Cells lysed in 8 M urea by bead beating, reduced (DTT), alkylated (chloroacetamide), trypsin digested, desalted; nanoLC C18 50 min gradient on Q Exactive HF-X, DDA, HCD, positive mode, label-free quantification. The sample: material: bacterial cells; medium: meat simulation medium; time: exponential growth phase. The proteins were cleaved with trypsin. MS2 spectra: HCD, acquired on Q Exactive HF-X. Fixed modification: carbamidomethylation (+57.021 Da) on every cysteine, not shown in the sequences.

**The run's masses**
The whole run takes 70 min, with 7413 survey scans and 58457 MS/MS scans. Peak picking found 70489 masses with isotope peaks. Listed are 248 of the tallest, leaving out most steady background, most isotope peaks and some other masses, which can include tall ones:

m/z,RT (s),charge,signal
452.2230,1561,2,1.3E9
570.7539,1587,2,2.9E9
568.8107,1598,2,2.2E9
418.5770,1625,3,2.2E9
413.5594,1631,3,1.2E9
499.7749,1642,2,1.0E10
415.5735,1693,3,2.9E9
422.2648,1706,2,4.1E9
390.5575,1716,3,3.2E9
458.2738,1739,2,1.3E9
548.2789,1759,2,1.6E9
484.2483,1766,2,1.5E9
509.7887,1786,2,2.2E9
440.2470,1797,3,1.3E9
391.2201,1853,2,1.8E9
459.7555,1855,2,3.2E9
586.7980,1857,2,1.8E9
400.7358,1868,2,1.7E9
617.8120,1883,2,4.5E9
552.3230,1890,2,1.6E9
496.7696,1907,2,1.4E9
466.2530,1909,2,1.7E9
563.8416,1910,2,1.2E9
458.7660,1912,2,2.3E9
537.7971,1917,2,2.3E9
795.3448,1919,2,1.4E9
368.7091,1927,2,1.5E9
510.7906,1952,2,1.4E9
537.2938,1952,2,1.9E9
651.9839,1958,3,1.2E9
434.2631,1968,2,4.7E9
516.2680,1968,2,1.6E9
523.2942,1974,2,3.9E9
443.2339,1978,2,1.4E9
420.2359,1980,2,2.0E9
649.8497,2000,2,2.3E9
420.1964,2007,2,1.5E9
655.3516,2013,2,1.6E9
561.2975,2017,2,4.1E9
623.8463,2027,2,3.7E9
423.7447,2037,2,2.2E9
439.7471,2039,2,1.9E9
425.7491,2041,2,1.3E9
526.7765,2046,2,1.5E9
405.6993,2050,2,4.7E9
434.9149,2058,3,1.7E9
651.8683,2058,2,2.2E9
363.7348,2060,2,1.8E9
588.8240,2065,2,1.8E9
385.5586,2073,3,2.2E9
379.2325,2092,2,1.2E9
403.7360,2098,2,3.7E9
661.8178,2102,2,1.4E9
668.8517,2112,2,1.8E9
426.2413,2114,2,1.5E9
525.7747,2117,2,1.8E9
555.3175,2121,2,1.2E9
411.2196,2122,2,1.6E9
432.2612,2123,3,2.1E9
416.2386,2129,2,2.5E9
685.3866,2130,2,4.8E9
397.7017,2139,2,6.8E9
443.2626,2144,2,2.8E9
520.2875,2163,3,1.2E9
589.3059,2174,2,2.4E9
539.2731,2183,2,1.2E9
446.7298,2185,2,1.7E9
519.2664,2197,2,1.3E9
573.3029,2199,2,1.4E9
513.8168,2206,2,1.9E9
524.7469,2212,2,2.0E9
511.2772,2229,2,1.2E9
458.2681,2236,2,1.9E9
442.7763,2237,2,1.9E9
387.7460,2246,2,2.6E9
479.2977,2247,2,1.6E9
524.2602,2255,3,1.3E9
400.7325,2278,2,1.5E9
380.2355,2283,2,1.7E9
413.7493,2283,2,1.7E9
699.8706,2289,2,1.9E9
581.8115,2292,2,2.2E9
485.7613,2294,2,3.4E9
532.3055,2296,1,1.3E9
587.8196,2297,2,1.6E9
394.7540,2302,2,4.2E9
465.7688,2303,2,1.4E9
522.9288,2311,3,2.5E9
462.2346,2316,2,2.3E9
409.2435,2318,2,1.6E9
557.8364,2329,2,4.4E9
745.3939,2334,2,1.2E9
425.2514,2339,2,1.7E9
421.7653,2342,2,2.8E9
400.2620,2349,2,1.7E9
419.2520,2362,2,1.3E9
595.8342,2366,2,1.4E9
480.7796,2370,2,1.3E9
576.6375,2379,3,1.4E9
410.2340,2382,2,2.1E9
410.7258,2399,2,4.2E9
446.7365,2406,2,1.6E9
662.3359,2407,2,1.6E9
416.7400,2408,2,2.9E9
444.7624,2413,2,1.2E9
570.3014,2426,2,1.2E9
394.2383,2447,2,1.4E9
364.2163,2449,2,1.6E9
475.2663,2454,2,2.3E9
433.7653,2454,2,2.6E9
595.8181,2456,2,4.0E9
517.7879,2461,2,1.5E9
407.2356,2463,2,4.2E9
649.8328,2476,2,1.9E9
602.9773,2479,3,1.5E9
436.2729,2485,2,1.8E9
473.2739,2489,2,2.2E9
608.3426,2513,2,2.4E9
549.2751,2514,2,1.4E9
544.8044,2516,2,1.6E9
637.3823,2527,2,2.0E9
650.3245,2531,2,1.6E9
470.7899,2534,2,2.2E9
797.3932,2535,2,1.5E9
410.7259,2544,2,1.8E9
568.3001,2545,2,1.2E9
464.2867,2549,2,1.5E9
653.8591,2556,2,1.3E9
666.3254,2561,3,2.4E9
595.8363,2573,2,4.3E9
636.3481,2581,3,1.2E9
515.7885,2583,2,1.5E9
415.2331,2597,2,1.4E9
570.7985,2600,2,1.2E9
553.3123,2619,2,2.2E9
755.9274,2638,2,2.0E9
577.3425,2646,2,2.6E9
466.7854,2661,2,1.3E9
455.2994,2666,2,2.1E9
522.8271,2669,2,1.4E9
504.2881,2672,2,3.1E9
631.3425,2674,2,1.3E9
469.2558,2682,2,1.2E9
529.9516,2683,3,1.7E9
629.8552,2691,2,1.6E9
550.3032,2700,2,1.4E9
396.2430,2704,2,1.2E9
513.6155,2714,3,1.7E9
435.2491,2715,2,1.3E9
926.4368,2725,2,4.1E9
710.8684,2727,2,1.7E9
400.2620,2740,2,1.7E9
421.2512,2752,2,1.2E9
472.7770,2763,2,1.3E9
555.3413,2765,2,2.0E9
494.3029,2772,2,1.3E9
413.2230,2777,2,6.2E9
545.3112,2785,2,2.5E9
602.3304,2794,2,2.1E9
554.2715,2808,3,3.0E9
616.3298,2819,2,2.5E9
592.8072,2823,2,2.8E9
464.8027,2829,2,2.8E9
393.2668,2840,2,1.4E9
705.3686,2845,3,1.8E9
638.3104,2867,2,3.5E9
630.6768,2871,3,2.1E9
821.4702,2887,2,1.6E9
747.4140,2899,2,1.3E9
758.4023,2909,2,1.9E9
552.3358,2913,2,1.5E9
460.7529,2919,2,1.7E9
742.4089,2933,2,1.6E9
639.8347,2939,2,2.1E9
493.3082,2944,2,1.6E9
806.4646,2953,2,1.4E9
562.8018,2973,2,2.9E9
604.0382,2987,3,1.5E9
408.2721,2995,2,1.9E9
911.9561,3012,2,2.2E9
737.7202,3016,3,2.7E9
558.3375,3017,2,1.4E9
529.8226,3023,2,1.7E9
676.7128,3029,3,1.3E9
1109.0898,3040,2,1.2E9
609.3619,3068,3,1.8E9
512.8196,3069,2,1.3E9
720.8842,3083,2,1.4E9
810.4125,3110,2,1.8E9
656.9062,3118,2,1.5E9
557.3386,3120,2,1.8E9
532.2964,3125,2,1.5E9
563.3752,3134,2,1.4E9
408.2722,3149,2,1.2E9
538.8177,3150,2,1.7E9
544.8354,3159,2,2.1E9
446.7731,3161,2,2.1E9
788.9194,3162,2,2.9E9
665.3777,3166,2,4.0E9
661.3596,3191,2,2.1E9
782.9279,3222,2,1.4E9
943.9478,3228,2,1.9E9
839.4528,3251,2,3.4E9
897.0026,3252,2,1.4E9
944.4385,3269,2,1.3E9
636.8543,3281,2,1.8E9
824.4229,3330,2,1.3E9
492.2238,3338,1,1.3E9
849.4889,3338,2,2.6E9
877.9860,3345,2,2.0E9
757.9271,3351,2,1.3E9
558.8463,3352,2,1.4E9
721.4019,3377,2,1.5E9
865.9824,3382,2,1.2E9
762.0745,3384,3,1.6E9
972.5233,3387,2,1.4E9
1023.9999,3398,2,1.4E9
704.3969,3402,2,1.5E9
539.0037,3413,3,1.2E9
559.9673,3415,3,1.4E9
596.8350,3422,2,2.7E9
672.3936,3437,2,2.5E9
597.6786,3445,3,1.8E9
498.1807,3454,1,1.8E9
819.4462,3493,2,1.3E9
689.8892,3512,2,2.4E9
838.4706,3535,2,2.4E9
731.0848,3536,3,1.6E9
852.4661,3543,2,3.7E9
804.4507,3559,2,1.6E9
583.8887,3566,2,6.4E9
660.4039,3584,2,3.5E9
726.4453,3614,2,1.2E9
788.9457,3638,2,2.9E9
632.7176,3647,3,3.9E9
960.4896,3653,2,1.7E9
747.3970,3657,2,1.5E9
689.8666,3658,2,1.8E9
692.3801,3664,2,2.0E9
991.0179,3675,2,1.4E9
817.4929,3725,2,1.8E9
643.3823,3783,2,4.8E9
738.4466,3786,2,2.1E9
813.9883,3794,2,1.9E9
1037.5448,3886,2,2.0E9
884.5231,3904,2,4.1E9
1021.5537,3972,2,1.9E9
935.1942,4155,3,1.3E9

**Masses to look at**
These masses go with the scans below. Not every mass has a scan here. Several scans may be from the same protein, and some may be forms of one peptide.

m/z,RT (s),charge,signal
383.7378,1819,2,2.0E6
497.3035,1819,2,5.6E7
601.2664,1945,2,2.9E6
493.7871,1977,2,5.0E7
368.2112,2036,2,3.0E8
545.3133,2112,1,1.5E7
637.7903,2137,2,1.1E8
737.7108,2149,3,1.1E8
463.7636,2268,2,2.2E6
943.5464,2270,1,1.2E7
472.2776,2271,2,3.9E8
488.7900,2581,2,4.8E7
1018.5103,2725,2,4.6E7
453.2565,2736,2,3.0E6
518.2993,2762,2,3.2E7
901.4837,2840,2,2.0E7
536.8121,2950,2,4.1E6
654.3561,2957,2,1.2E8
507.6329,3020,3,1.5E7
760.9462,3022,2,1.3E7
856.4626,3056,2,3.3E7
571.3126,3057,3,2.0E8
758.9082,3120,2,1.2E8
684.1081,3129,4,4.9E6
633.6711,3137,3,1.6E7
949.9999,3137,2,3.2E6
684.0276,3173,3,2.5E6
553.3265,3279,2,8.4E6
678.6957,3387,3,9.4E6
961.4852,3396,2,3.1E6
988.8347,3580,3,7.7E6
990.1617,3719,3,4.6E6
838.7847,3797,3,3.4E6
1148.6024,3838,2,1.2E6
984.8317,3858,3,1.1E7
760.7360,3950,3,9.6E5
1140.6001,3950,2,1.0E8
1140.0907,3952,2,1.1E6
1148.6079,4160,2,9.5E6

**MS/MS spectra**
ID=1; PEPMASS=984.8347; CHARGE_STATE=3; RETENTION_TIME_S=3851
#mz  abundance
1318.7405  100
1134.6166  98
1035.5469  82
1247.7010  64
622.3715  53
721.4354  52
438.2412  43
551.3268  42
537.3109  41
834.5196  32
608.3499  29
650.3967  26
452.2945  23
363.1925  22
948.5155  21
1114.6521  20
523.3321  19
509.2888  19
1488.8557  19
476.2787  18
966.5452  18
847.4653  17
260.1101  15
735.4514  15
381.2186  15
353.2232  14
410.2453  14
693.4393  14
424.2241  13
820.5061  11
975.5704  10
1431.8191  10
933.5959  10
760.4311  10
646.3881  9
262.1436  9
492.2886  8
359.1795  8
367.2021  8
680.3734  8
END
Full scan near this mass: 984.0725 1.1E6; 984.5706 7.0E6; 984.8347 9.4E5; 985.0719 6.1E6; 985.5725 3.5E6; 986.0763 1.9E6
Fragment annotation: nothing assigned
Best hit: none found

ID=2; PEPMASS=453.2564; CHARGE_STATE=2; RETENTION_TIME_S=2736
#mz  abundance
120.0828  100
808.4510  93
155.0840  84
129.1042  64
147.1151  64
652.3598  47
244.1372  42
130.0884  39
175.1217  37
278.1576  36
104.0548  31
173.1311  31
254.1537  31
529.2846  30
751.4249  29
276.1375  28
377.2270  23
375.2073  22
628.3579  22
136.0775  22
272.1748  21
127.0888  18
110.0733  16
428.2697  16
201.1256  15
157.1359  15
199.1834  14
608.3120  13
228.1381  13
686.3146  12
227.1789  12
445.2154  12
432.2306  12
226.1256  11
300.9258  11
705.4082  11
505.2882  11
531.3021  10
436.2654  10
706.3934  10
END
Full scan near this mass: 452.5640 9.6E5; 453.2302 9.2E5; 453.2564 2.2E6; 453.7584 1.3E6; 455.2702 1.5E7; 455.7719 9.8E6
Fragment annotation: 147.12 [y1 +K], 278.16 [y2 +M], 377.23 [y3 +V], 505.29 [y4 +Q], 652.36 [y5 +F], 751.42 [y6 +V], 808.45 [y7 +G], 155.08 [b2 +PG], 254.15 [b3 +V], 529.28 [b5 +FQ], 628.36 [b6 +V], 129.10 [y1-H2O], 130.09 [y1-NH3], 127.09 [a2], 228.14 [internal-QV], 276.14 [internal-FQ], 375.21 [internal-VFQ], 432.23 [internal-GVFQ], 104.05 [imm. M], 120.08 [imm. F]
Best hit: PGVFQVMK
P(correct): 0.99
Protein: Peptidase U32 (yrrN, A0A1D2L7X8)

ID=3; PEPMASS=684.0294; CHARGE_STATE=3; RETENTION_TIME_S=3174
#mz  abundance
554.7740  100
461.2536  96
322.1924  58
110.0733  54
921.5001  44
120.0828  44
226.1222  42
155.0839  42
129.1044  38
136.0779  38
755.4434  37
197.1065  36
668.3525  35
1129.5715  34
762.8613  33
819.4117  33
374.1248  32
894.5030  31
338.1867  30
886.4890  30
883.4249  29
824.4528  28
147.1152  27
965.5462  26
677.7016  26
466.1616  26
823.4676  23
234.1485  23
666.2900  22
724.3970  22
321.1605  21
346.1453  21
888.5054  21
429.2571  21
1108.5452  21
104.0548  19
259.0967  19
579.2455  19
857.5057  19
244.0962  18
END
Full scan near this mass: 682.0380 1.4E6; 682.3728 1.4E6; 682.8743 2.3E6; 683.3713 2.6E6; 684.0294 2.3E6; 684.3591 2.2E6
Fragment annotation: 147.12 [y1 +K], 668.35 [y5], 824.45 [y7 +GV], 921.50 [y8 +P], 461.25 [y8²⁺], 755.44 [b7], 886.49 [b8 +M], 1129.57 [b11 +AGD], 129.10 [y1-H2O], 857.51 [y8-CH4SO], 429.26 [y8-CH4SO²⁺], 244.10 [internal-AGD], 104.05 [imm. M], 120.08 [imm. F]
Best hit: KIGVDEIMAGDPGVFQVM[Oxidation]K
P(correct): 0.60
Protein: Peptidase U32 (yrrN, A0A1D2L7X8), if the peptide is right

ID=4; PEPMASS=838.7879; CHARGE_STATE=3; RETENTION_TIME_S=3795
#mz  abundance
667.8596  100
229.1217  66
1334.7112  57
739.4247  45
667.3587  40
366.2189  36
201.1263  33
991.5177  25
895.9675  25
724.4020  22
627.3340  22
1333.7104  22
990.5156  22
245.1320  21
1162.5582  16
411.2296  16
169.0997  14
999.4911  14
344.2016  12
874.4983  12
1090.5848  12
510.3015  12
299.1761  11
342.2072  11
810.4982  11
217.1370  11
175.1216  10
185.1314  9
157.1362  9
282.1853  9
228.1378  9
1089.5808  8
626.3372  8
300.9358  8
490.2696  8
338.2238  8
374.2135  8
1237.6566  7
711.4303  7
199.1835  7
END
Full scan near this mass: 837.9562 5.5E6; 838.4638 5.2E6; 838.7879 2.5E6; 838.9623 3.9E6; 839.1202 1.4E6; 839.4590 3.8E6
Fragment annotation: 175.12 [y1 +R], 999.49 [y9], 1162.56 [y10 +Y], 895.97 [y16²⁺], 874.50 [b9-H2O]
Best hit: LTPALEVPATFLVYGAACIHQSR
P(correct): 0.60
Protein: Peptidase U32 (yrrN, A0A1D2L7X8), if the peptide is right

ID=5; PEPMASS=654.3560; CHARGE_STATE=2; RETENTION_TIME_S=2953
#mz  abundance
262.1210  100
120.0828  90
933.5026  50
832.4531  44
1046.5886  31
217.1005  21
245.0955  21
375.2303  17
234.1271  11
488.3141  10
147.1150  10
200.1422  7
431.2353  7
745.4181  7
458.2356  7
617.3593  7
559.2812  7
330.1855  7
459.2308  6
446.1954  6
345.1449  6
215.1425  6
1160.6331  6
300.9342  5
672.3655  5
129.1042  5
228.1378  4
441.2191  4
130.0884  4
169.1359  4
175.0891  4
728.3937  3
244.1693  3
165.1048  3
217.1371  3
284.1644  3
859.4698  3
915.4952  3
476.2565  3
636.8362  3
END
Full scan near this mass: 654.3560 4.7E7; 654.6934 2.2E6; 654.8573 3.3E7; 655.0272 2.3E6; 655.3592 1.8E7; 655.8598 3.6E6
Fragment annotation: 147.12 [y1 +K], 375.23 [y3 +LD], 488.31 [y4 +I], 617.36 [y5 +E], 745.42 [y6 +Q], 832.45 [y7 +S], 933.50 [y8 +T], 1046.59 [y9 +L], 1160.63 [y10 +N], 262.12 [b2 +FN], 476.26 [b4 +LT], 129.10 [y1-H2O], 130.09 [y1-NH3], 728.39 [y6-NH3], 915.50 [y8-H2O], 245.10 [b2-NH3], 459.23 [b4-NH3], 234.13 [a2], 200.14 [internal-NL-CO], 215.14 [internal-LT], 228.14 [internal-NL], 345.14 [internal-SQE], 446.20 [internal-TSQE], 120.08 [imm. F]
Best hit: FNLTSQEILDK
P(correct): 0.99
Protein: Cell division protein (gpsB, A0A1D2KLB5)

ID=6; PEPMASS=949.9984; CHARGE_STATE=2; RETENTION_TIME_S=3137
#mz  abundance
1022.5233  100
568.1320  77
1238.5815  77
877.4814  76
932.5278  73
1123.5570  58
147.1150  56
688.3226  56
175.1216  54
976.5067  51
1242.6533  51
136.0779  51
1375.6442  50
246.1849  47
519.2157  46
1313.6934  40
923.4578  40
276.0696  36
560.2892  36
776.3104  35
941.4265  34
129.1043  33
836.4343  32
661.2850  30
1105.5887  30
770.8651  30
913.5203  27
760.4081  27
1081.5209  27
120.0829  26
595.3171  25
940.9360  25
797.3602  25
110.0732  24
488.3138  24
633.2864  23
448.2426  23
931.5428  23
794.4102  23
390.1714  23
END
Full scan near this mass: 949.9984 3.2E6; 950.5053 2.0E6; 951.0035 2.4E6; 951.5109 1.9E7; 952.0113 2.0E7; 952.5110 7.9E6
Fragment annotation: 147.12 [y1 +K], 246.18 [y2 +V], 488.31 [y4 +EL], 877.48 [y7 +PYE], 1105.59 [y9 +EV], 1242.65 [y10 +H], 1313.69 [y11 +A], 836.43 [y15²⁺], 794.41 [b9], 923.46 [b10 +E], 1022.52 [b11 +V], 560.29 [b12²⁺ +P], 770.87 [b15²⁺ +YEE], 129.10 [y1-H2O], 390.17 [internal-PYE], 519.22 [internal-PYEE], 110.07 [imm. H], 136.08 [imm. Y]
Best hit: GAVGGMLAHEVPYEELVK
P(correct): 0.99
Protein: Peptidase U32 (yrrN, A0A1D2L7X8)

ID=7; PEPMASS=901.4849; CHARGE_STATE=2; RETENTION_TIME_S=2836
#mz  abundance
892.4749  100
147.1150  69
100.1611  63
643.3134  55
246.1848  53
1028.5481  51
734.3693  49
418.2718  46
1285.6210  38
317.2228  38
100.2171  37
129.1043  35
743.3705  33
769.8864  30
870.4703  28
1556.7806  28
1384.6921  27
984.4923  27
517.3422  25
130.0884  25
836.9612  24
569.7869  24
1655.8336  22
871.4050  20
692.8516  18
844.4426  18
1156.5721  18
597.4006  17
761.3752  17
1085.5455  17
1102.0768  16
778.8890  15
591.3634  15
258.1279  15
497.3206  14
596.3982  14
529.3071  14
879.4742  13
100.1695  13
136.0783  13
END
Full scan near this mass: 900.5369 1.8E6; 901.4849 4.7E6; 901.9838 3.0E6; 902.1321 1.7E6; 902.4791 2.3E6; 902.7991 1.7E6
Fragment annotation: 147.12 [y1 +K], 246.18 [y2 +V], 317.22 [y3 +A], 418.27 [y4 +T], 517.34 [y5 +V], 836.96 [y15²⁺], 871.41 [b7], 984.49 [b8 +L], 1085.55 [b9 +T], 1156.57 [b10 +A], 1285.62 [b11 +E], 643.31 [b11²⁺], 1384.69 [b12 +V], 692.85 [b12²⁺], 743.37 [b13²⁺ +T], 1556.78 [b14 +A], 778.89 [b14²⁺], 1655.83 [b15 +V], 129.10 [y1-H2O], 130.09 [y1-NH3], 569.79 [b10-H2O²⁺], 734.37 [b13-H2O²⁺], 769.89 [b14-H2O²⁺], 892.47 [prec-H2O²⁺]
Best hit: ERDNVQELTAEVTAVK
P(correct): 0.99
Protein: ATP synthase subunit delta (atpH, A0A1D2JXZ1)

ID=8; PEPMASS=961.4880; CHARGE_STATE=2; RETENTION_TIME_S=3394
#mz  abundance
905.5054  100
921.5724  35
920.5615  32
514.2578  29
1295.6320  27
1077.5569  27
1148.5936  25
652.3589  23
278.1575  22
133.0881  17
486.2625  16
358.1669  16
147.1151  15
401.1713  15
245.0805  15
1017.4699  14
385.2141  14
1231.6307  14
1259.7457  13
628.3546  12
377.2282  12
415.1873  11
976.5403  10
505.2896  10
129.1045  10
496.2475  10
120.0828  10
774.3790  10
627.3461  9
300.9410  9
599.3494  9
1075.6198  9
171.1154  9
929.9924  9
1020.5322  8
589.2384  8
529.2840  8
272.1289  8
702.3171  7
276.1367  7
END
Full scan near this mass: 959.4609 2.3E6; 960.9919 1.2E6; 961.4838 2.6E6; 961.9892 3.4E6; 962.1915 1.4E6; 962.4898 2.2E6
Against scan 2, the neutral mass is about 1016.46 Da heavier. The peaks in common include scan 2's y1, y2, y3, y4 and y5.
Fragment annotation: 147.12 [y1 +K], 278.16 [y2 +M], 377.23 [y3 +V], 505.29 [y4 +Q], 652.36 [y5 +F], 905.51 [y8 +PGV], 1020.53 [y9 +D], 1077.56 [y10 +G], 1148.59 [y11 +A], 1295.63 [y12 +M[Oxidation]], 171.12 [b2 +IG], 385.21 [b4 +VD], 514.26 [b5 +E], 627.35 [b6 +I], 774.38 [b7 +M[Oxidation]], 1017.47 [b10 +AGD], 129.10 [y1-H2O], 1231.63 [y12-CH4SO], 496.25 [b5-H2O], 486.26 [a5], 599.35 [a6], 245.08 [internal-DE], 272.13 [internal-GVD], 276.14 [internal-FQ], 358.17 [internal-DEI], 401.17 [internal-GVDE], 529.28 [internal-PGVFQ], 628.35 [internal-PGVFQV], 120.08 [imm. F]
Best hit: IGVDEIM[Oxidation]AGDPGVFQVMK
P(correct): 0.99
Protein: Peptidase U32 (yrrN, A0A1D2L7X8)

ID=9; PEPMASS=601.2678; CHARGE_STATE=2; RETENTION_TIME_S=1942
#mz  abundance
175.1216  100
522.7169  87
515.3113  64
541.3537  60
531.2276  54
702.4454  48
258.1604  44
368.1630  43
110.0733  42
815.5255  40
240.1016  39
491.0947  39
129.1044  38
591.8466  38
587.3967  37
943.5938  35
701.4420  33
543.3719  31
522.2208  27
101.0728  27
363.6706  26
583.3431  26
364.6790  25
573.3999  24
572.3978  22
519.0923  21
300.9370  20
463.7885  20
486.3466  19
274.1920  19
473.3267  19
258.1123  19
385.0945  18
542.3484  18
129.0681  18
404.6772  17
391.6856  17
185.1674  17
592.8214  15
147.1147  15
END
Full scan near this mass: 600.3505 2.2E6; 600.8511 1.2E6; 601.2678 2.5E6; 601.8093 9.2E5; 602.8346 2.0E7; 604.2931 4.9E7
Fragment annotation: nothing assigned
Best hit: unassigned

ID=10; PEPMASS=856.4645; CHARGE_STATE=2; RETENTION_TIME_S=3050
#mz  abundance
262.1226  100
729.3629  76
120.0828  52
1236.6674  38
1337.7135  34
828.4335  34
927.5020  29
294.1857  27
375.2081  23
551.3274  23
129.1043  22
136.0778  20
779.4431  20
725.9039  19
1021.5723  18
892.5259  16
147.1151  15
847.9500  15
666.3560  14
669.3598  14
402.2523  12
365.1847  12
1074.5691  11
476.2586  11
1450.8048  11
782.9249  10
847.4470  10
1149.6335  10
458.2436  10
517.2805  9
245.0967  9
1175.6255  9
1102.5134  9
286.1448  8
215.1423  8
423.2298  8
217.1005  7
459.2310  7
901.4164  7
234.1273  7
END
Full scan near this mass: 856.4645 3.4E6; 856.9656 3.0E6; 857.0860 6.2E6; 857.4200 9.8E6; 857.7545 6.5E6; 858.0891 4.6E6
Relative to scan 5, the neutral mass is about 404.22 Da heavier. Recurring here: that scan's b2, b4 and y1. Moved by the same mass: scan 5's y3 to 779.44 (y6 here), y4 to 892.53 (y7 here), y5 to 1021.57 (y8 here), y6 to 1149.63 (y9 here), y7 to 1236.67 (y10 here).
Fragment annotation: 147.12 [y1 +K], 294.19 [y2 +F], 423.23 [y3 +E], 551.33 [y4 +K], 666.36 [y5 +D], 779.44 [y6 +L], 892.53 [y7 +I], 1021.57 [y8 +E], 1149.63 [y9 +Q], 1236.67 [y10 +S], 1337.71 [y11 +T], 669.36 [y11²⁺], 1450.80 [y12 +L], 725.90 [y12²⁺], 782.92 [y13²⁺ +N], 262.12 [b2 +FN], 375.21 [b3 +L], 476.26 [b4 +T], 129.10 [y1-H2O], 245.10 [b2-NH3], 458.24 [b4-H2O], 459.23 [b4-NH3], 234.13 [a2], 847.95 [prec-NH3²⁺], 215.14 [internal-LT], 120.08 [imm. F]
Best hit: FNLTSQEILDKEFK
P(correct): 0.99
Protein: Cell division protein (gpsB, A0A1D2KLB5)
Likely co-fragmented peptide: GALKTESDNEGYETFVVPDDIGGR/3 at m/z 857.09, with 402.25 [y4], 517.28 [y5], 729.36 [y7], 828.43 [y8], 927.50 [y9], 1074.57 [y10], 1102.51 [b11], 1175.63 [y11]

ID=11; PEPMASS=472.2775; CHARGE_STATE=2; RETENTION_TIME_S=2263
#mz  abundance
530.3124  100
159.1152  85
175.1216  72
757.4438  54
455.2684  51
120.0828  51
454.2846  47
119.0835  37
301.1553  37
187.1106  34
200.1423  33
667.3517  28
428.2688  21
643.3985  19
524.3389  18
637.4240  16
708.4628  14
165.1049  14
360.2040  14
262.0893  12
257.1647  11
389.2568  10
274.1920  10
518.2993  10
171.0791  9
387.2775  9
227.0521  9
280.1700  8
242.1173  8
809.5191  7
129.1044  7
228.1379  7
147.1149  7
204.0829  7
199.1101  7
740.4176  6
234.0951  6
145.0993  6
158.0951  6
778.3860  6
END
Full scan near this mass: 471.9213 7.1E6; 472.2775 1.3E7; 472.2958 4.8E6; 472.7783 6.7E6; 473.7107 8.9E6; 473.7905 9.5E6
Fragment annotation: 175.12 [y1 +R], 360.20 [y3 +AN], 530.31 [y5 +GI], 643.40 [y6 +I], 757.44 [y7 +N], 187.11 [b2 +SV], 301.16 [b3 +N], 158.10 [y1-NH3], 740.42 [y7-NH3], 159.12 [a2], 200.14 [internal-NI-CO], 228.14 [internal-NI]
Best hit: SVNIGIANR
P(correct): 0.99
Protein: ATP synthase subunit delta (atpH, A0A1D2JXZ1)

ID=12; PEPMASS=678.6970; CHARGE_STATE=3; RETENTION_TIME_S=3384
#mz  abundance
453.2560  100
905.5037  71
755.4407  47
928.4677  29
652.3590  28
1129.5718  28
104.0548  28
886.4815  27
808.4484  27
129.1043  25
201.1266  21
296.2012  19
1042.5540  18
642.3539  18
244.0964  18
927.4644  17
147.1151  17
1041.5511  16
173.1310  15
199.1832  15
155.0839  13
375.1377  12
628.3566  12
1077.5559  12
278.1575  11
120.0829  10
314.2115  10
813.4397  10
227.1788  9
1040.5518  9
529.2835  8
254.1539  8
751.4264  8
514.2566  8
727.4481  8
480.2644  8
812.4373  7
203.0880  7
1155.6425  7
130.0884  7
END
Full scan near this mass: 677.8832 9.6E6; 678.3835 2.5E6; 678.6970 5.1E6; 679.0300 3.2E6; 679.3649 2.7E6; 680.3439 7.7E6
Relative to scan 2, this peptide measures about 1128.57 Da heavier. The peaks in common include that scan's y1, y2, y5, y6 and y7.
Fragment annotation: 147.12 [y1 +K], 278.16 [y2 +M], 652.36 [y5 +FQV], 751.43 [y6 +V], 808.45 [y7 +G], 905.50 [y8 +P], 453.26 [y8²⁺], 1077.56 [y10 +GD], 642.35 [b6], 755.44 [b7 +I], 886.48 [b8 +M], 1129.57 [b11 +AGD], 129.10 [y1-H2O], 130.09 [y1-NH3], 727.45 [a7], 155.08 [internal-PG], 203.09 [internal-MA], 244.10 [internal-AGD], 254.15 [internal-PGV], 375.14 [internal-MAGD], 529.28 [internal-PGVFQ], 628.36 [internal-PGVFQV], 104.05 [imm. M], 120.08 [imm. F]
Best hit: KIGVDEIMAGDPGVFQVMK
P(correct): 0.99
Protein: Peptidase U32 (yrrN, A0A1D2L7X8)

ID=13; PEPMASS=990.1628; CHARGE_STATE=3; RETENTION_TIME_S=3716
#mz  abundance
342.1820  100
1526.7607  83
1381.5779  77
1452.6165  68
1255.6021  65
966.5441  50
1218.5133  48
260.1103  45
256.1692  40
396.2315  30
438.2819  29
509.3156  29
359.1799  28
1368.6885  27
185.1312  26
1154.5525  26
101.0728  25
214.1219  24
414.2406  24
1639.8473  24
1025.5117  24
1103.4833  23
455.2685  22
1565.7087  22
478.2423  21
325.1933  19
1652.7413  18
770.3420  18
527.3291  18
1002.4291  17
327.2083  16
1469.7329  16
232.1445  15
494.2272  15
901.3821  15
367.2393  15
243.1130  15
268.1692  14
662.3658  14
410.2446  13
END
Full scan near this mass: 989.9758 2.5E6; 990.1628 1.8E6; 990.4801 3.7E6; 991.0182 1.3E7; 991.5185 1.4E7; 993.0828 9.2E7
Fragment annotation: nothing assigned
Best hit: unidentified

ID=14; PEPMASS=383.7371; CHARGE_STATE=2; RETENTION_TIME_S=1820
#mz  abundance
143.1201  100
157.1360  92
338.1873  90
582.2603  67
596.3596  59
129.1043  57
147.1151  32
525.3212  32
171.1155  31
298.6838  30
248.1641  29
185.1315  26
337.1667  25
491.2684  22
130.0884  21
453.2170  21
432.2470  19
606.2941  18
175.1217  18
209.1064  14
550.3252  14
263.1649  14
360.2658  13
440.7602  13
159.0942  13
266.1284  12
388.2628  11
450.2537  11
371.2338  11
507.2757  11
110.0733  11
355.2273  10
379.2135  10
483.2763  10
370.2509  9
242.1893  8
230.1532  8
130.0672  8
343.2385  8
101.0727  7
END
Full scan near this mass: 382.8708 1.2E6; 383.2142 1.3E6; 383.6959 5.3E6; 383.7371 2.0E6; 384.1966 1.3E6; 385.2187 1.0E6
Fragment annotation: 147.12 [y1 +K], 388.26 [y3 +QI], 525.32 [y4 +H], 263.16 [y4²⁺], 596.36 [y5 +A], 298.68 [y5²⁺], 355.23 [y6²⁺ +L], 171.12 [b2 +GL], 379.21 [b4 +AH], 507.28 [b5 +Q], 129.10 [y1-H2O], 130.09 [y1-NH3], 242.19 [y2-H2O], 370.25 [y3-H2O], 371.23 [y3-NH3], 143.12 [a2], 337.17 [internal-AHQ], 450.25 [internal-LAHQ], 101.07 [imm. Q], 110.07 [imm. H]
Best hit: GLAHQIK
P(correct): 0.99
Protein: ATP synthase subunit delta (atpH, A0A1D2JXZ1)

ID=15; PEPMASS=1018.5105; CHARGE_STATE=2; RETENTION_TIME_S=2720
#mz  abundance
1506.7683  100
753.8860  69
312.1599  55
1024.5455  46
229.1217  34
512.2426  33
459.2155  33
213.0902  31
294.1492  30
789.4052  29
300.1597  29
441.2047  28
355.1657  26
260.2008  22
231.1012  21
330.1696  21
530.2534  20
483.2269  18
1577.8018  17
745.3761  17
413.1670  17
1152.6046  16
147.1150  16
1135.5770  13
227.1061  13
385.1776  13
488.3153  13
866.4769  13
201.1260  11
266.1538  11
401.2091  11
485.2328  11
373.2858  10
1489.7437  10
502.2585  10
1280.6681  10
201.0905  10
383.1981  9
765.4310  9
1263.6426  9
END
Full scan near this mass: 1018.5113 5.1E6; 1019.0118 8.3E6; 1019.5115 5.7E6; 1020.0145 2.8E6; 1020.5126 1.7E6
Fragment annotation: 147.12 [y1 +K], 260.20 [y2 +L], 373.29 [y3 +I], 488.32 [y4 +D], 765.43 [y6 +NY], 866.48 [y7 +T], 1024.55 [y9 +GT], 1152.60 [y10 +Q], 1280.67 [y11 +Q], 1506.77 [y13 +PE], 753.89 [y13²⁺], 1577.80 [y14 +A], 789.41 [y14²⁺], 231.10 [b2 +ET], 330.17 [b3 +V], 459.22 [b4 +E], 530.25 [b5 +A], 1135.58 [y10-NH3], 1263.64 [y11-NH3], 1489.74 [y13-NH3], 745.38 [y13-NH3²⁺], 213.09 [b2-H2O], 312.16 [b3-H2O], 441.20 [b4-H2O], 512.24 [b5-H2O], 502.26 [a5], 201.09 [internal-EA], 201.13 [internal-TV], 227.11 [internal-PE], 229.12 [internal-VE], 300.16 [internal-VEA], 355.17 [internal-PEQ], 401.21 [internal-TVEA], 483.23 [internal-PEQQ]
Best hit: ETVEAPEQQGTTNYDILK
P(correct): 0.99
Protein: Cell division protein (gpsB, A0A1D2KLB5)

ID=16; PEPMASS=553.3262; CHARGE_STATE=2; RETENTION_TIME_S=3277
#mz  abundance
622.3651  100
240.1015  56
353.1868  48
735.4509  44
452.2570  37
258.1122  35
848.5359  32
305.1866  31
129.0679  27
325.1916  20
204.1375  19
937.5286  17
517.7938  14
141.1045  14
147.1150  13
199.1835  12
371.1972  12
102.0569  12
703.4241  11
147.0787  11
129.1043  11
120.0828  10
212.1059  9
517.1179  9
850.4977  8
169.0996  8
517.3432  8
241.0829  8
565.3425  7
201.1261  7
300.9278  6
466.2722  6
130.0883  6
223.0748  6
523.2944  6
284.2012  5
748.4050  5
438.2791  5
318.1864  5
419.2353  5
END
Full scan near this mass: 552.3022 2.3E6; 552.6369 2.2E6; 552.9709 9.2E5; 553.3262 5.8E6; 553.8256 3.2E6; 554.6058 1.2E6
Fragment annotation: 147.12 [y1 +K], 204.14 [y2 +G], 305.19 [y3 +T], 452.26 [y4 +F], 565.34 [y5 +I], 622.37 [y6 +G], 735.45 [y7 +I], 848.54 [y8 +L], 258.11 [b2 +EQ], 371.20 [b3 +L], 129.10 [y1-H2O], 130.09 [y1-NH3], 240.10 [b2-H2O], 241.08 [b2-NH3], 353.19 [b3-H2O], 466.27 [b4-H2O], 523.29 [b5-H2O], 102.06 [a1], 284.20 [internal-LIG], 318.19 [internal-GIF], 419.24 [internal-GIFT], 120.08 [imm. F]
Best hit: EQLIGIFTGK
P(correct): 0.99
Protein: Phosphate-binding protein (pstS, A0A1D2LUP7)

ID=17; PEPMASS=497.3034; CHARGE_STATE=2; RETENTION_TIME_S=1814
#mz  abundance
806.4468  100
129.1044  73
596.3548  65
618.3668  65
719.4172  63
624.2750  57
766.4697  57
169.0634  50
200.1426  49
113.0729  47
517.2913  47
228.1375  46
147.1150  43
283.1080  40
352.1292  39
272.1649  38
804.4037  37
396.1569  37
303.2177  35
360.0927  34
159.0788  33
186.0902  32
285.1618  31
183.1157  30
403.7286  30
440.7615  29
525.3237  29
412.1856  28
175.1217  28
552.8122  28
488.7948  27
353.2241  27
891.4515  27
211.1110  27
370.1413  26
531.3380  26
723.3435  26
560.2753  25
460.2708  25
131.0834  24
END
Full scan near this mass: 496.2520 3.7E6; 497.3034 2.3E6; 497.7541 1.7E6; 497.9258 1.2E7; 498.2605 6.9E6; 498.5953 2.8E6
Compared with scan 14, this peptide measures about 227.13 Da heavier. The two peak together, so the shorter may have broken off the longer in the ion source. Recurring here: scan 14's y1, y4 and y5.
Fragment annotation: 147.12 [y1 +K], 525.32 [y4 +HQI], 596.35 [y5 +A], 766.47 [y7 +GL], 440.76 [y8²⁺ +N], 228.14 [b2 +LN], 285.16 [b3 +G], 129.10 [y1-H2O], 211.11 [b2-NH3], 200.14 [a2], 488.79 [prec-NH3²⁺]
Best hit: LNGLAHQIK
P(correct): 0.99
Protein: ATP synthase subunit delta (atpH, A0A1D2JXZ1)

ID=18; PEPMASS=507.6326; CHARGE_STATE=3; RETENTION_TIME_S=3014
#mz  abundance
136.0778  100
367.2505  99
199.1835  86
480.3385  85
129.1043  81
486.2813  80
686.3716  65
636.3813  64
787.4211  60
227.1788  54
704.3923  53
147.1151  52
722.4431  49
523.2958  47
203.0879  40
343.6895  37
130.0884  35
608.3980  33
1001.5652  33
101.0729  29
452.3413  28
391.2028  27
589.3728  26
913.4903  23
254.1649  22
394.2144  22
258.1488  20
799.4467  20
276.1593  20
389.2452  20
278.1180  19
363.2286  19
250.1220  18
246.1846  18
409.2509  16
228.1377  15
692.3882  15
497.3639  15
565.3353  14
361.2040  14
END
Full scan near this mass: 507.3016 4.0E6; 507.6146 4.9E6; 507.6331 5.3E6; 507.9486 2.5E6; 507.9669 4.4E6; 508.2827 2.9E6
Fragment annotation: 147.12 [y1 +K], 246.18 [y2 +V], 409.25 [y3 +Y], 523.30 [y4 +N], 636.38 [y5 +L], 799.45 [y6 +Y], 913.49 [y7 +N], 254.16 [b2 +RP], 367.25 [b3 +L], 480.34 [b4 +I], 608.40 [b5 +Q], 722.44 [b6 +N], 129.10 [y1-H2O], 130.09 [y1-NH3], 452.34 [a4], 199.18 [internal-LI-CO], 227.18 [internal-LI], 228.14 [internal-LN], 250.12 [internal-NY-CO], 278.12 [internal-NY], 391.20 [internal-NYL], 101.07 [imm. Q], 136.08 [imm. Y]
Best hit: RPLIQNYLNYVK
P(correct): 0.99
Protein: Peptidase U32 (yrrN, A0A1D2L7X8)

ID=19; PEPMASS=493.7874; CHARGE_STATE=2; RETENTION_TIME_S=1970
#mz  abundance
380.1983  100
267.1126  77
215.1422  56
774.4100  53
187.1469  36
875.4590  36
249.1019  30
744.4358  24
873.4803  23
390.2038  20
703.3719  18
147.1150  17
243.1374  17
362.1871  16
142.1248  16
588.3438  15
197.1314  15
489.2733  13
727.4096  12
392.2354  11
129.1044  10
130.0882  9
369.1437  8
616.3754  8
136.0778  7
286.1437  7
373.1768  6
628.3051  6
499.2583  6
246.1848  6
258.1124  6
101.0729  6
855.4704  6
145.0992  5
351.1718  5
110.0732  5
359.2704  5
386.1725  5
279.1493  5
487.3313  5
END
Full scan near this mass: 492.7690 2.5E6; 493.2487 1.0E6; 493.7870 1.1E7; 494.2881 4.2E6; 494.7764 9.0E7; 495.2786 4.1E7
Fragment annotation: 147.12 [y1 +K], 246.18 [y2 +V], 359.27 [y3 +L], 487.33 [y4 +Q], 616.38 [y5 +E], 744.44 [y6 +Q], 873.48 [y7 +E], 243.14 [b2 +IE], 628.31 [b5 +QEQ], 129.10 [y1-H2O], 130.09 [y1-NH3], 727.41 [y6-NH3], 855.47 [y7-H2O], 215.14 [a2], 386.17 [internal-QEQ], 499.26 [internal-QEQL], 101.07 [imm. Q]
Best hit: IEQEQLVK
P(correct): 0.99
Protein: Peptidase U32 (yrrN, A0A1D2L7X8)

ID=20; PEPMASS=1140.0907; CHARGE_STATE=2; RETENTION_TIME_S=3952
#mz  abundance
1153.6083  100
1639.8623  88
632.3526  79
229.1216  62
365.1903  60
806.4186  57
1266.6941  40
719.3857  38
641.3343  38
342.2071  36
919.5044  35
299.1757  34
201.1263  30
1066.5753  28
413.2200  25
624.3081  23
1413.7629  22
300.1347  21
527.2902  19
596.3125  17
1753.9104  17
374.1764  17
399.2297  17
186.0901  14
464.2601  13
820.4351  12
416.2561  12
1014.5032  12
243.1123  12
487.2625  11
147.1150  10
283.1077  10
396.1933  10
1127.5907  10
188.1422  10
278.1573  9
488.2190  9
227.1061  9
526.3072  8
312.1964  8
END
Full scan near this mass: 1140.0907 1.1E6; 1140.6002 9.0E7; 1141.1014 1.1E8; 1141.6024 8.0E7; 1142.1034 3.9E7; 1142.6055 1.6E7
Fragment annotation: nothing assigned
Best hit: no reliable match

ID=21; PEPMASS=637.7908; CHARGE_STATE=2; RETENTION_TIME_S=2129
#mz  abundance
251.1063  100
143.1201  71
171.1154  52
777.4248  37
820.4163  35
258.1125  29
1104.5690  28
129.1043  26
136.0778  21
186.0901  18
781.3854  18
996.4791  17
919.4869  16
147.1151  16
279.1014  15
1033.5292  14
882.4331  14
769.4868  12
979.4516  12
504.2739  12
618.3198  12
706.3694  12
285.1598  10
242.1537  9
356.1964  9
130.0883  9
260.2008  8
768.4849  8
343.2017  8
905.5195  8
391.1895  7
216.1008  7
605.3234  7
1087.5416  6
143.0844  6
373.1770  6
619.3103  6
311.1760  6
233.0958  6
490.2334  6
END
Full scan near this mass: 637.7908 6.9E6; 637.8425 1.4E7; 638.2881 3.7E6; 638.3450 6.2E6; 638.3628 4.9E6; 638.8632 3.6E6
Fragment annotation: 147.12 [y1 +K], 260.20 [y2 +I], 504.27 [y4 +DE], 618.32 [y5 +N], 781.39 [y6 +Y], 882.43 [y7 +T], 996.48 [y8 +N], 279.10 [b2 +DY], 129.10 [y1-H2O], 130.09 [y1-NH3], 979.45 [y8-NH3], 490.23 [y8-NH3²⁺], 251.11 [a2], 136.08 [imm. Y]
Best hit: DYNTYNDEIK
P(correct): 0.99
Protein: Cell division protein (gpsB, A0A1D2KLB5)

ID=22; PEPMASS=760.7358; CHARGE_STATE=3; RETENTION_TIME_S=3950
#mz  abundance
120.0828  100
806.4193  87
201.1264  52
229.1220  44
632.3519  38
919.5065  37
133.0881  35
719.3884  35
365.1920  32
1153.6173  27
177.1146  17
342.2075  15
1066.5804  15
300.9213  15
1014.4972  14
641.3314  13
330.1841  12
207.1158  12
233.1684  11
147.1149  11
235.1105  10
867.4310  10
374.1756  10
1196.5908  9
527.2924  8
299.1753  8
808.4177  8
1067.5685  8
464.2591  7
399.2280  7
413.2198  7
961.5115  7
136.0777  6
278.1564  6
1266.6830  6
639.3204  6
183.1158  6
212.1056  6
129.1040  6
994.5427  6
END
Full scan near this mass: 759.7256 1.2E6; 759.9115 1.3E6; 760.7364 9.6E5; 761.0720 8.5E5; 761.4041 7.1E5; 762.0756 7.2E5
Fragment annotation: 147.11 [y1 +K], 278.16 [y2 +M], 365.19 [y3 +S], 464.26 [y4 +V], 632.35 [y6 +PA], 719.39 [y7 +S], 806.42 [y8 +S], 919.51 [y9 +L], 1066.58 [y10 +F], 1153.62 [y11 +S], 1266.68 [y12 +I], 229.12 [b2 +DI], 342.21 [b3 +L], 399.23 [b4 +G], 527.29 [b5 +Q], 641.33 [b6 +N], 867.43 [b8 +PE], 1014.50 [b9 +F], 129.10 [y1-H2O], 1196.59 [b11-H2O], 201.13 [a2], 207.12 [internal-SF-CO], 212.11 [internal-NP], 235.11 [internal-SF], 299.18 [internal-LGQ], 374.18 [internal-PEF], 413.22 [internal-LGQN], 120.08 [imm. F]
Best hit: DILGQNPEFISFLSSPAVSMK
P(correct): 0.99
Protein: ATP synthase subunit delta (atpH, A0A1D2JXZ1)

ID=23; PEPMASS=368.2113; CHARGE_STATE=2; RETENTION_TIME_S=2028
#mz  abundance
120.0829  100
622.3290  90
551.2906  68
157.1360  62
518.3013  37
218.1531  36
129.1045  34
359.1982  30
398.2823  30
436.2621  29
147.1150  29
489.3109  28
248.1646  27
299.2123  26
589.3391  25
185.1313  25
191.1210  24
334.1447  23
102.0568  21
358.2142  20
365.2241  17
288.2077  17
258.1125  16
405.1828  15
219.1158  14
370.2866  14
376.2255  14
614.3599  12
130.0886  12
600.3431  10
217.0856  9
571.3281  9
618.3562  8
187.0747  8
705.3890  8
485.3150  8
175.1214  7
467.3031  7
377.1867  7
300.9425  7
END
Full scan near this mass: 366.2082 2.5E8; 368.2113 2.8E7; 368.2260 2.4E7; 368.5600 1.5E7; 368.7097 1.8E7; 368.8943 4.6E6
Fragment annotation: 147.12 [y1 +K], 218.15 [y2 +A], 365.22 [y3 +F], 436.26 [y4 +A], 551.29 [y5 +D], 622.33 [y6 +A], 185.13 [b2 +LA], 129.10 [y1-H2O], 130.09 [y1-NH3], 157.14 [a2], 187.07 [internal-AD], 191.12 [internal-AF-CO], 219.12 [internal-AF], 258.11 [internal-ADA], 334.14 [internal-DAF], 405.18 [internal-ADAF], 120.08 [imm. F]
Best hit: LADAFAK
P(correct): 0.99
Protein: ATP synthase subunit delta (atpH, A0A1D2JXZ1)

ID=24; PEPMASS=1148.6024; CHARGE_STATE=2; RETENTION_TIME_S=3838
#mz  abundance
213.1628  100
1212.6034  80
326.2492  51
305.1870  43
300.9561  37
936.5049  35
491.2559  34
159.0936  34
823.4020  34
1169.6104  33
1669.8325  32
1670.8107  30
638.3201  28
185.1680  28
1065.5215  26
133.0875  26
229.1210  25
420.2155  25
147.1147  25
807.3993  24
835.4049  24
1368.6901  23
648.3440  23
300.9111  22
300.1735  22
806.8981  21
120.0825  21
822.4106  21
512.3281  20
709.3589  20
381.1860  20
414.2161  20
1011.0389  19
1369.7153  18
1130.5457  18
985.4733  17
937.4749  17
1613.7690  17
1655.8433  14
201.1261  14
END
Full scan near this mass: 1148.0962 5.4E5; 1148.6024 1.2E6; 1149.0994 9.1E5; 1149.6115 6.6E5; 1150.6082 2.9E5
Fragment annotation: 147.11 [y1 +K], 305.19 [y3 +GT], 420.22 [y4 +D], 491.26 [y5 +A], 638.32 [y6 +F], 709.36 [y7 +A], 823.40 [y8 +N], 936.50 [y9 +L], 1065.52 [y10 +E], 1212.60 [y11 +F], 1368.69 [y13 +GV], 806.90 [y15²⁺ +PM[Oxidation]], 1669.83 [y16 +G], 835.40 [y16²⁺], 985.47 [y18²⁺ +WN], 213.16 [b2 +LV], 326.25 [b3 +I], 512.33 [b4 +W], 185.17 [a2], 300.17 [internal-IW], 414.22 [internal-IWN], 120.08 [imm. F], 159.09 [imm. W], 807.40 [y15²⁺+i]
Best hit: LVIWNGPM[Oxidation]GVFELNAFADGTK isolated at M+1
P(correct): 0.90
Protein: Phosphoglycerate kinase (pgk, A0A1D2KJJ8)

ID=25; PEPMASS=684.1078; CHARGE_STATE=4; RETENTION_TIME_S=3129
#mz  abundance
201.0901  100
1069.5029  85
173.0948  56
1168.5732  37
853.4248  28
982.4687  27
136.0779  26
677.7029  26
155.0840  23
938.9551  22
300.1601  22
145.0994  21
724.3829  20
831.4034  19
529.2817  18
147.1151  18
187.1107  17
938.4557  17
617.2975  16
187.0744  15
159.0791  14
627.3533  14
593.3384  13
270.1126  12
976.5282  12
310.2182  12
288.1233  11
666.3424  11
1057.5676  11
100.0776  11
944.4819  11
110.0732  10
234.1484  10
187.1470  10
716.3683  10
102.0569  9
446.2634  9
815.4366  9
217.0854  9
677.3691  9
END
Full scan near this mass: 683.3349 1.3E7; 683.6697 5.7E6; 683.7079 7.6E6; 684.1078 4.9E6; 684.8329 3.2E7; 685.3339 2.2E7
Fragment annotation: 529.28 [y4], 666.34 [y5 +H], 187.07 [b2 +GE], 300.16 [b3 +L], 159.08 [a2], 102.06 [imm. E], 110.07 [imm. H]
Best hit: GELTEQHLVEFDSQLQVLHPQER isolated at M+1
P(correct): 0.60
Protein: Peptidase U32 (yrrN, A0A1D2L7X8), if the peptide is right

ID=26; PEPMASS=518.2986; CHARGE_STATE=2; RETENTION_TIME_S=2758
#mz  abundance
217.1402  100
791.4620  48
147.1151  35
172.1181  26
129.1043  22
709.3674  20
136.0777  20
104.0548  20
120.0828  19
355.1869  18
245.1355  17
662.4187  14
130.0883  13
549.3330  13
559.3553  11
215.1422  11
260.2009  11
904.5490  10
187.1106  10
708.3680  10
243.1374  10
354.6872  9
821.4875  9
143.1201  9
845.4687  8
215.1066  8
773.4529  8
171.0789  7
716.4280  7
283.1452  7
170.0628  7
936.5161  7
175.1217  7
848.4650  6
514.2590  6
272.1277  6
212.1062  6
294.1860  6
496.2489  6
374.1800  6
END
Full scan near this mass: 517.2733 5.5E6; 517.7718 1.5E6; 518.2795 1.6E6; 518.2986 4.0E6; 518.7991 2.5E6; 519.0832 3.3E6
Fragment annotation: 147.12 [y1 +K], 260.20 [y2 +I], 549.33 [y5 +STT], 662.42 [y6 +I], 791.46 [y7 +E], 904.55 [y8 +I], 245.14 [b2 +MI], 374.18 [b3 +E], 129.10 [y1-H2O], 130.09 [y1-NH3], 773.45 [y7-H2O], 217.14 [a2], 215.14 [internal-TI], 243.14 [internal-IE], 104.05 [imm. M]
Best hit: MIEISTTIK
P(correct): 0.99
Protein: Peptidase U32 (yrrN, A0A1D2L7X8)

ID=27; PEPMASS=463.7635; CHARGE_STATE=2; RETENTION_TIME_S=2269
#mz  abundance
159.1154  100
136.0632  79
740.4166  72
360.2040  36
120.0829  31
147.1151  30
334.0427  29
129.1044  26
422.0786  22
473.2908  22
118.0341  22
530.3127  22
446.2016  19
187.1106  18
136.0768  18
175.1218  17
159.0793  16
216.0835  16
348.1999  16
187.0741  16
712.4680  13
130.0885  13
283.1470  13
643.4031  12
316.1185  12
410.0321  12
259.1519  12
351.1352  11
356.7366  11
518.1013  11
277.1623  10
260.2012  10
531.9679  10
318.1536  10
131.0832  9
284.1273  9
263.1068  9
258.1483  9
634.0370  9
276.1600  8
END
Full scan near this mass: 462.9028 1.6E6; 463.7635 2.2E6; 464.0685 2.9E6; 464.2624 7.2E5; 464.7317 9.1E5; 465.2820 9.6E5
Relative to scan 11, this peptide measures about 17.03 Da lighter. Shared peaks include scan 11's b2, y1, y3, y5 and y6. Moved by the same mass: that scan's b3 to 284.13, y7 to 740.42.
Fragment annotation: 175.12 [y1 +R], 360.20 [y3 +AN], 473.29 [y4 +I], 530.31 [y5 +G], 643.40 [y6 +I], 740.42 [y7 +N[Ammonia-loss]], 187.11 [b2 +SV], 284.13 [b3 +N[Ammonia-loss]], 159.12 [a2]
Best hit: SVN[Ammonia-loss]IGIANR
P(correct): 0.75
Protein: ATP synthase subunit delta (atpH, A0A1D2JXZ1), if the peptide is right

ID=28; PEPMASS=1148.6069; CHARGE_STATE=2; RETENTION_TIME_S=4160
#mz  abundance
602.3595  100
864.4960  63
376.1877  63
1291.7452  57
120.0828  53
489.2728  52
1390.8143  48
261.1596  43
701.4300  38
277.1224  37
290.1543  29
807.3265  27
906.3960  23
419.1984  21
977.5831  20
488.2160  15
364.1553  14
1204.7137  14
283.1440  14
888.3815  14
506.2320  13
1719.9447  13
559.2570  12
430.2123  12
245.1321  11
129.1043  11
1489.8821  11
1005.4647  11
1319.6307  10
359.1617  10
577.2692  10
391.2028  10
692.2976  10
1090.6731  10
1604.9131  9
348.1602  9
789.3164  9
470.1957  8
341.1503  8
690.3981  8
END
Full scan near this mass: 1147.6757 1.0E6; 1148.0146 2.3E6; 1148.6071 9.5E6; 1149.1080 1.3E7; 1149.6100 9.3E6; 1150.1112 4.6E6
Fragment annotation: 261.16 [y2 +NK], 376.19 [y3 +D], 489.27 [y4 +I], 602.36 [y5 +L], 701.43 [y6 +V], 864.50 [y7 +Y], 977.58 [y8 +I], 1090.67 [y9 +L], 1204.71 [y10 +N], 1291.75 [y11 +S], 1390.81 [y12 +V], 1489.88 [y13 +V], 1604.91 [y14 +D], 1719.94 [y15 +D], 290.15 [b3 +AAF], 419.20 [b4 +E], 506.23 [b5 +S], 577.27 [b6 +A], 692.30 [b7 +D], 807.33 [b8 +D], 906.40 [b9 +V], 1005.46 [b10 +V], 1319.63 [b13 +SNL], 129.10 [y1-H2O], 359.16 [y3-NH3], 488.22 [b5-H2O], 559.26 [b6-H2O], 789.32 [b8-H2O], 888.38 [b9-H2O], 391.20 [a4], 277.12 [internal-FE], 348.16 [internal-AFE], 364.16 [internal-FES], 120.08 [imm. F]
Best hit: AAFESADDVVSNLIYVLIDNK
P(correct): 0.99
Protein: ATP synthase subunit delta (atpH, A0A1D2JXZ1)

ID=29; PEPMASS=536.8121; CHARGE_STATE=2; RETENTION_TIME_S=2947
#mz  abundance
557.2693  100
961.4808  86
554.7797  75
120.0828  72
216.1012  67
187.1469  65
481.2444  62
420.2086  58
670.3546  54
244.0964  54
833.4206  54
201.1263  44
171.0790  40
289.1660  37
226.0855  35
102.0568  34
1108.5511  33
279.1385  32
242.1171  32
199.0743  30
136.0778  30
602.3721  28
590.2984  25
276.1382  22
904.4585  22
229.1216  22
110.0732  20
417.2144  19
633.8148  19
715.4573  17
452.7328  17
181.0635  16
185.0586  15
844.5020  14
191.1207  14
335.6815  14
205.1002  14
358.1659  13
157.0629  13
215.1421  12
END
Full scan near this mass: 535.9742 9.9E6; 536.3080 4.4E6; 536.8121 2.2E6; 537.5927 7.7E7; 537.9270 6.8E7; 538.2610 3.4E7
Fragment annotation: 289.17 [y2 +NR], 602.37 [y5 +TVI], 715.46 [y6 +I], 844.50 [y7 +E], 229.12 [b2 +DL], 358.17 [b3 +E], 201.13 [a2], 102.06 [imm. E]
Best hit: DLEITVINR
P(correct): 0.90
Protein: Phosphate-binding protein (pstS, A0A1D2LUP7)
Likely co-fragmented peptide: NETSAFGAYLHMGGR/3 at m/z 537.59, with 244.10 [b2], 420.21 [y4], 557.27 [y5], 670.35 [y6], 833.42 [y7], 904.46 [y8], 961.48 [y9], 1108.55 [y10]

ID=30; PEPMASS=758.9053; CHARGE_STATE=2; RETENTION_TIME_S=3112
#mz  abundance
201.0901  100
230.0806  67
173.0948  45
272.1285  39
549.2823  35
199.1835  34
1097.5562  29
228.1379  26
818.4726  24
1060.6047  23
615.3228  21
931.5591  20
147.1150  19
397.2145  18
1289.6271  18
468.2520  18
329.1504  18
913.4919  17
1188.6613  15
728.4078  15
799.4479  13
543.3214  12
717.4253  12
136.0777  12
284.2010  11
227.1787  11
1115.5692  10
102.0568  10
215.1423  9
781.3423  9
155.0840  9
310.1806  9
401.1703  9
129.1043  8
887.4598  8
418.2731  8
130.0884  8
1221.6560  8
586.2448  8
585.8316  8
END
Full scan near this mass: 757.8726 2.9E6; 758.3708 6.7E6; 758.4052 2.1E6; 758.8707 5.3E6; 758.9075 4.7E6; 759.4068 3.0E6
Fragment annotation: 147.12 [y1 +K], 418.27 [y4 +TAV], 717.43 [y7 +AEV], 818.47 [y8 +T], 931.56 [y9 +L], 1060.60 [y10 +E], 1188.66 [y11 +Q], 230.08 [b2 +DN], 329.15 [b3 +V], 129.10 [y1-H2O], 130.09 [y1-NH3], 585.83 [y11-H2O²⁺], 102.06 [imm. E]
Best hit: DNVQELTAEVTAVK
P(correct): 0.99
Protein: ATP synthase subunit delta (atpH, A0A1D2JXZ1)
Likely co-fragmented peptide: IIGMDVTDQPALDK/2 at m/z 758.40, with 227.18 [b2], 284.20 [b3], 543.32 [y5], 887.46 [y8], 1289.63 [y12]

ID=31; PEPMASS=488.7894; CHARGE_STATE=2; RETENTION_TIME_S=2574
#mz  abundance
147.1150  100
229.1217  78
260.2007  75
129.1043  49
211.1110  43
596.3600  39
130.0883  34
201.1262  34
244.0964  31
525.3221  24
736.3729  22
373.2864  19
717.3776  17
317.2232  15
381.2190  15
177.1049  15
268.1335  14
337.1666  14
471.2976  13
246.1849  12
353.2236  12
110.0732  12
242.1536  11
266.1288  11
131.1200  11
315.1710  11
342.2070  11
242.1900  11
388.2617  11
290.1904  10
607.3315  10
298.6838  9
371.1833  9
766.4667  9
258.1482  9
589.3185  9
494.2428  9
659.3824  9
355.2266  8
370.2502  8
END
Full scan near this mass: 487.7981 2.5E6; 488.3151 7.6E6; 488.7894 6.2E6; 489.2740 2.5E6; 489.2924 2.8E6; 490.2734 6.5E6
Compared with scan 17, the neutral mass is about 17.03 Da lighter. Shared peaks include that scan's y1, y4, y5 and y7. Moved by the same mass: scan 17's b2 to 211.11, b3 to 268.13.
Fragment annotation: 147.12 [y1 +K], 260.20 [y2 +I], 388.26 [y3 +Q], 525.32 [y4 +H], 596.36 [y5 +A], 298.68 [y5²⁺], 355.23 [y6²⁺ +L], 766.47 [y7 +G], 211.11 [b2 +LN[Ammonia-loss]], 268.13 [b3 +G], 381.22 [b4 +L], 589.32 [b6 +AH], 717.38 [b7 +Q], 129.10 [y1-H2O], 130.09 [y1-NH3], 242.19 [y2-H2O], 370.25 [y3-H2O], 353.22 [a4], 242.15 [internal-QI], 266.13 [internal-HQ], 337.17 [internal-AHQ], 110.07 [imm. H]
Best hit: LN[Ammonia-loss]GLAHQIK
P(correct): 0.75
Protein: ATP synthase subunit delta (atpH, A0A1D2JXZ1), if the peptide is right

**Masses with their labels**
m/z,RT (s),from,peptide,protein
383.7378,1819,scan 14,GLAHQIK,atpH
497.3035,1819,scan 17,LNGLAHQIK,atpH
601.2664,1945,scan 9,no label,-
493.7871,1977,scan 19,IEQEQLVK,yrrN
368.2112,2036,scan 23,LADAFAK,atpH
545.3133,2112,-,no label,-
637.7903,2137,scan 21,DYNTYNDEIK,gpsB
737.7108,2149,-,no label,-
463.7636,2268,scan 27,SVN[Ammonia-loss]IGIANR (uncertain),"atpH, if the peptide is right"
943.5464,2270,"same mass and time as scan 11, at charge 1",SVNIGIANR,atpH
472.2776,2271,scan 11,SVNIGIANR,atpH
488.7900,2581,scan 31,LN[Ammonia-loss]GLAHQIK (uncertain),"atpH, if the peptide is right"
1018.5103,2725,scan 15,ETVEAPEQQGTTNYDILK,gpsB
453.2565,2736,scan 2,PGVFQVMK,yrrN
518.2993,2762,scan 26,MIEISTTIK,yrrN
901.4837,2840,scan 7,ERDNVQELTAEVTAVK,atpH
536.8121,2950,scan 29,DLEITVINR,pstS
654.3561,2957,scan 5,FNLTSQEILDK,gpsB
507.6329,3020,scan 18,RPLIQNYLNYVK,yrrN
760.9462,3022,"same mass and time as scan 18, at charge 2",RPLIQNYLNYVK,yrrN
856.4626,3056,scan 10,FNLTSQEILDKEFK,gpsB
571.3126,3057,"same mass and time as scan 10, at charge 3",FNLTSQEILDKEFK,gpsB
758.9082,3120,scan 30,DNVQELTAEVTAVK,atpH
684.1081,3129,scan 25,GELTEQHLVEFDSQLQVLHPQER isolated at M+1 (uncertain),"yrrN, if the peptide is right"
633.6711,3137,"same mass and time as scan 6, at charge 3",GAVGGMLAHEVPYEELVK,yrrN
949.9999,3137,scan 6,GAVGGMLAHEVPYEELVK,yrrN
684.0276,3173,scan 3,KIGVDEIMAGDPGVFQVM[Oxidation]K (uncertain),"yrrN, if the peptide is right"
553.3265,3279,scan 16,EQLIGIFTGK,pstS
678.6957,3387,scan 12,KIGVDEIMAGDPGVFQVMK,yrrN
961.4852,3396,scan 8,IGVDEIM[Oxidation]AGDPGVFQVMK,yrrN
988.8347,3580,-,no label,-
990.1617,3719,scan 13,no label,-
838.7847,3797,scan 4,LTPALEVPATFLVYGAACIHQSR (uncertain),"yrrN, if the peptide is right"
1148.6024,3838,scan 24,LVIWNGPM[Oxidation]GVFELNAFADGTK isolated at M+1,pgk
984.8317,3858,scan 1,no label,-
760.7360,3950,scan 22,DILGQNPEFISFLSSPAVSMK,atpH
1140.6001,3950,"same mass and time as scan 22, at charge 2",DILGQNPEFISFLSSPAVSMK,atpH
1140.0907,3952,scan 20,no label,-
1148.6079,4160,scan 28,AAFESADDVVSNLIYVLIDNK,atpH

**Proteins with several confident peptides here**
- Scans 2, 6, 8, 12, 18, 19 and 26: 7 peptides of Peptidase U32 (yrrN, A0A1D2L7X8). These scans cover residues 1-9, 43-50, 84-102, 131-148 and 172-183 of its 306 residues. Scans 3, 4 and 25 may belong here too.
- Scans 5, 10, 15 and 21: 4 peptides of Cell division protein (gpsB, A0A1D2KLB5). These scans cover residues 6-19, 40-49 and 71-88 of its 104 residues.
- Scans 7, 11, 14, 17, 22, 23, 28 and 30: 8 peptides of ATP synthase subunit delta (atpH, A0A1D2JXZ1). These scans cover residues 2-10, 21-57, 65-85, 126-132 and 170-178 of its 180 residues. Scans 27 and 31 may belong here too.
- Scans 16 and 29: 2 peptides of Phosphate-binding protein (pstS, A0A1D2LUP7). These scans cover residues 134-143 and 154-162 of its 296 residues.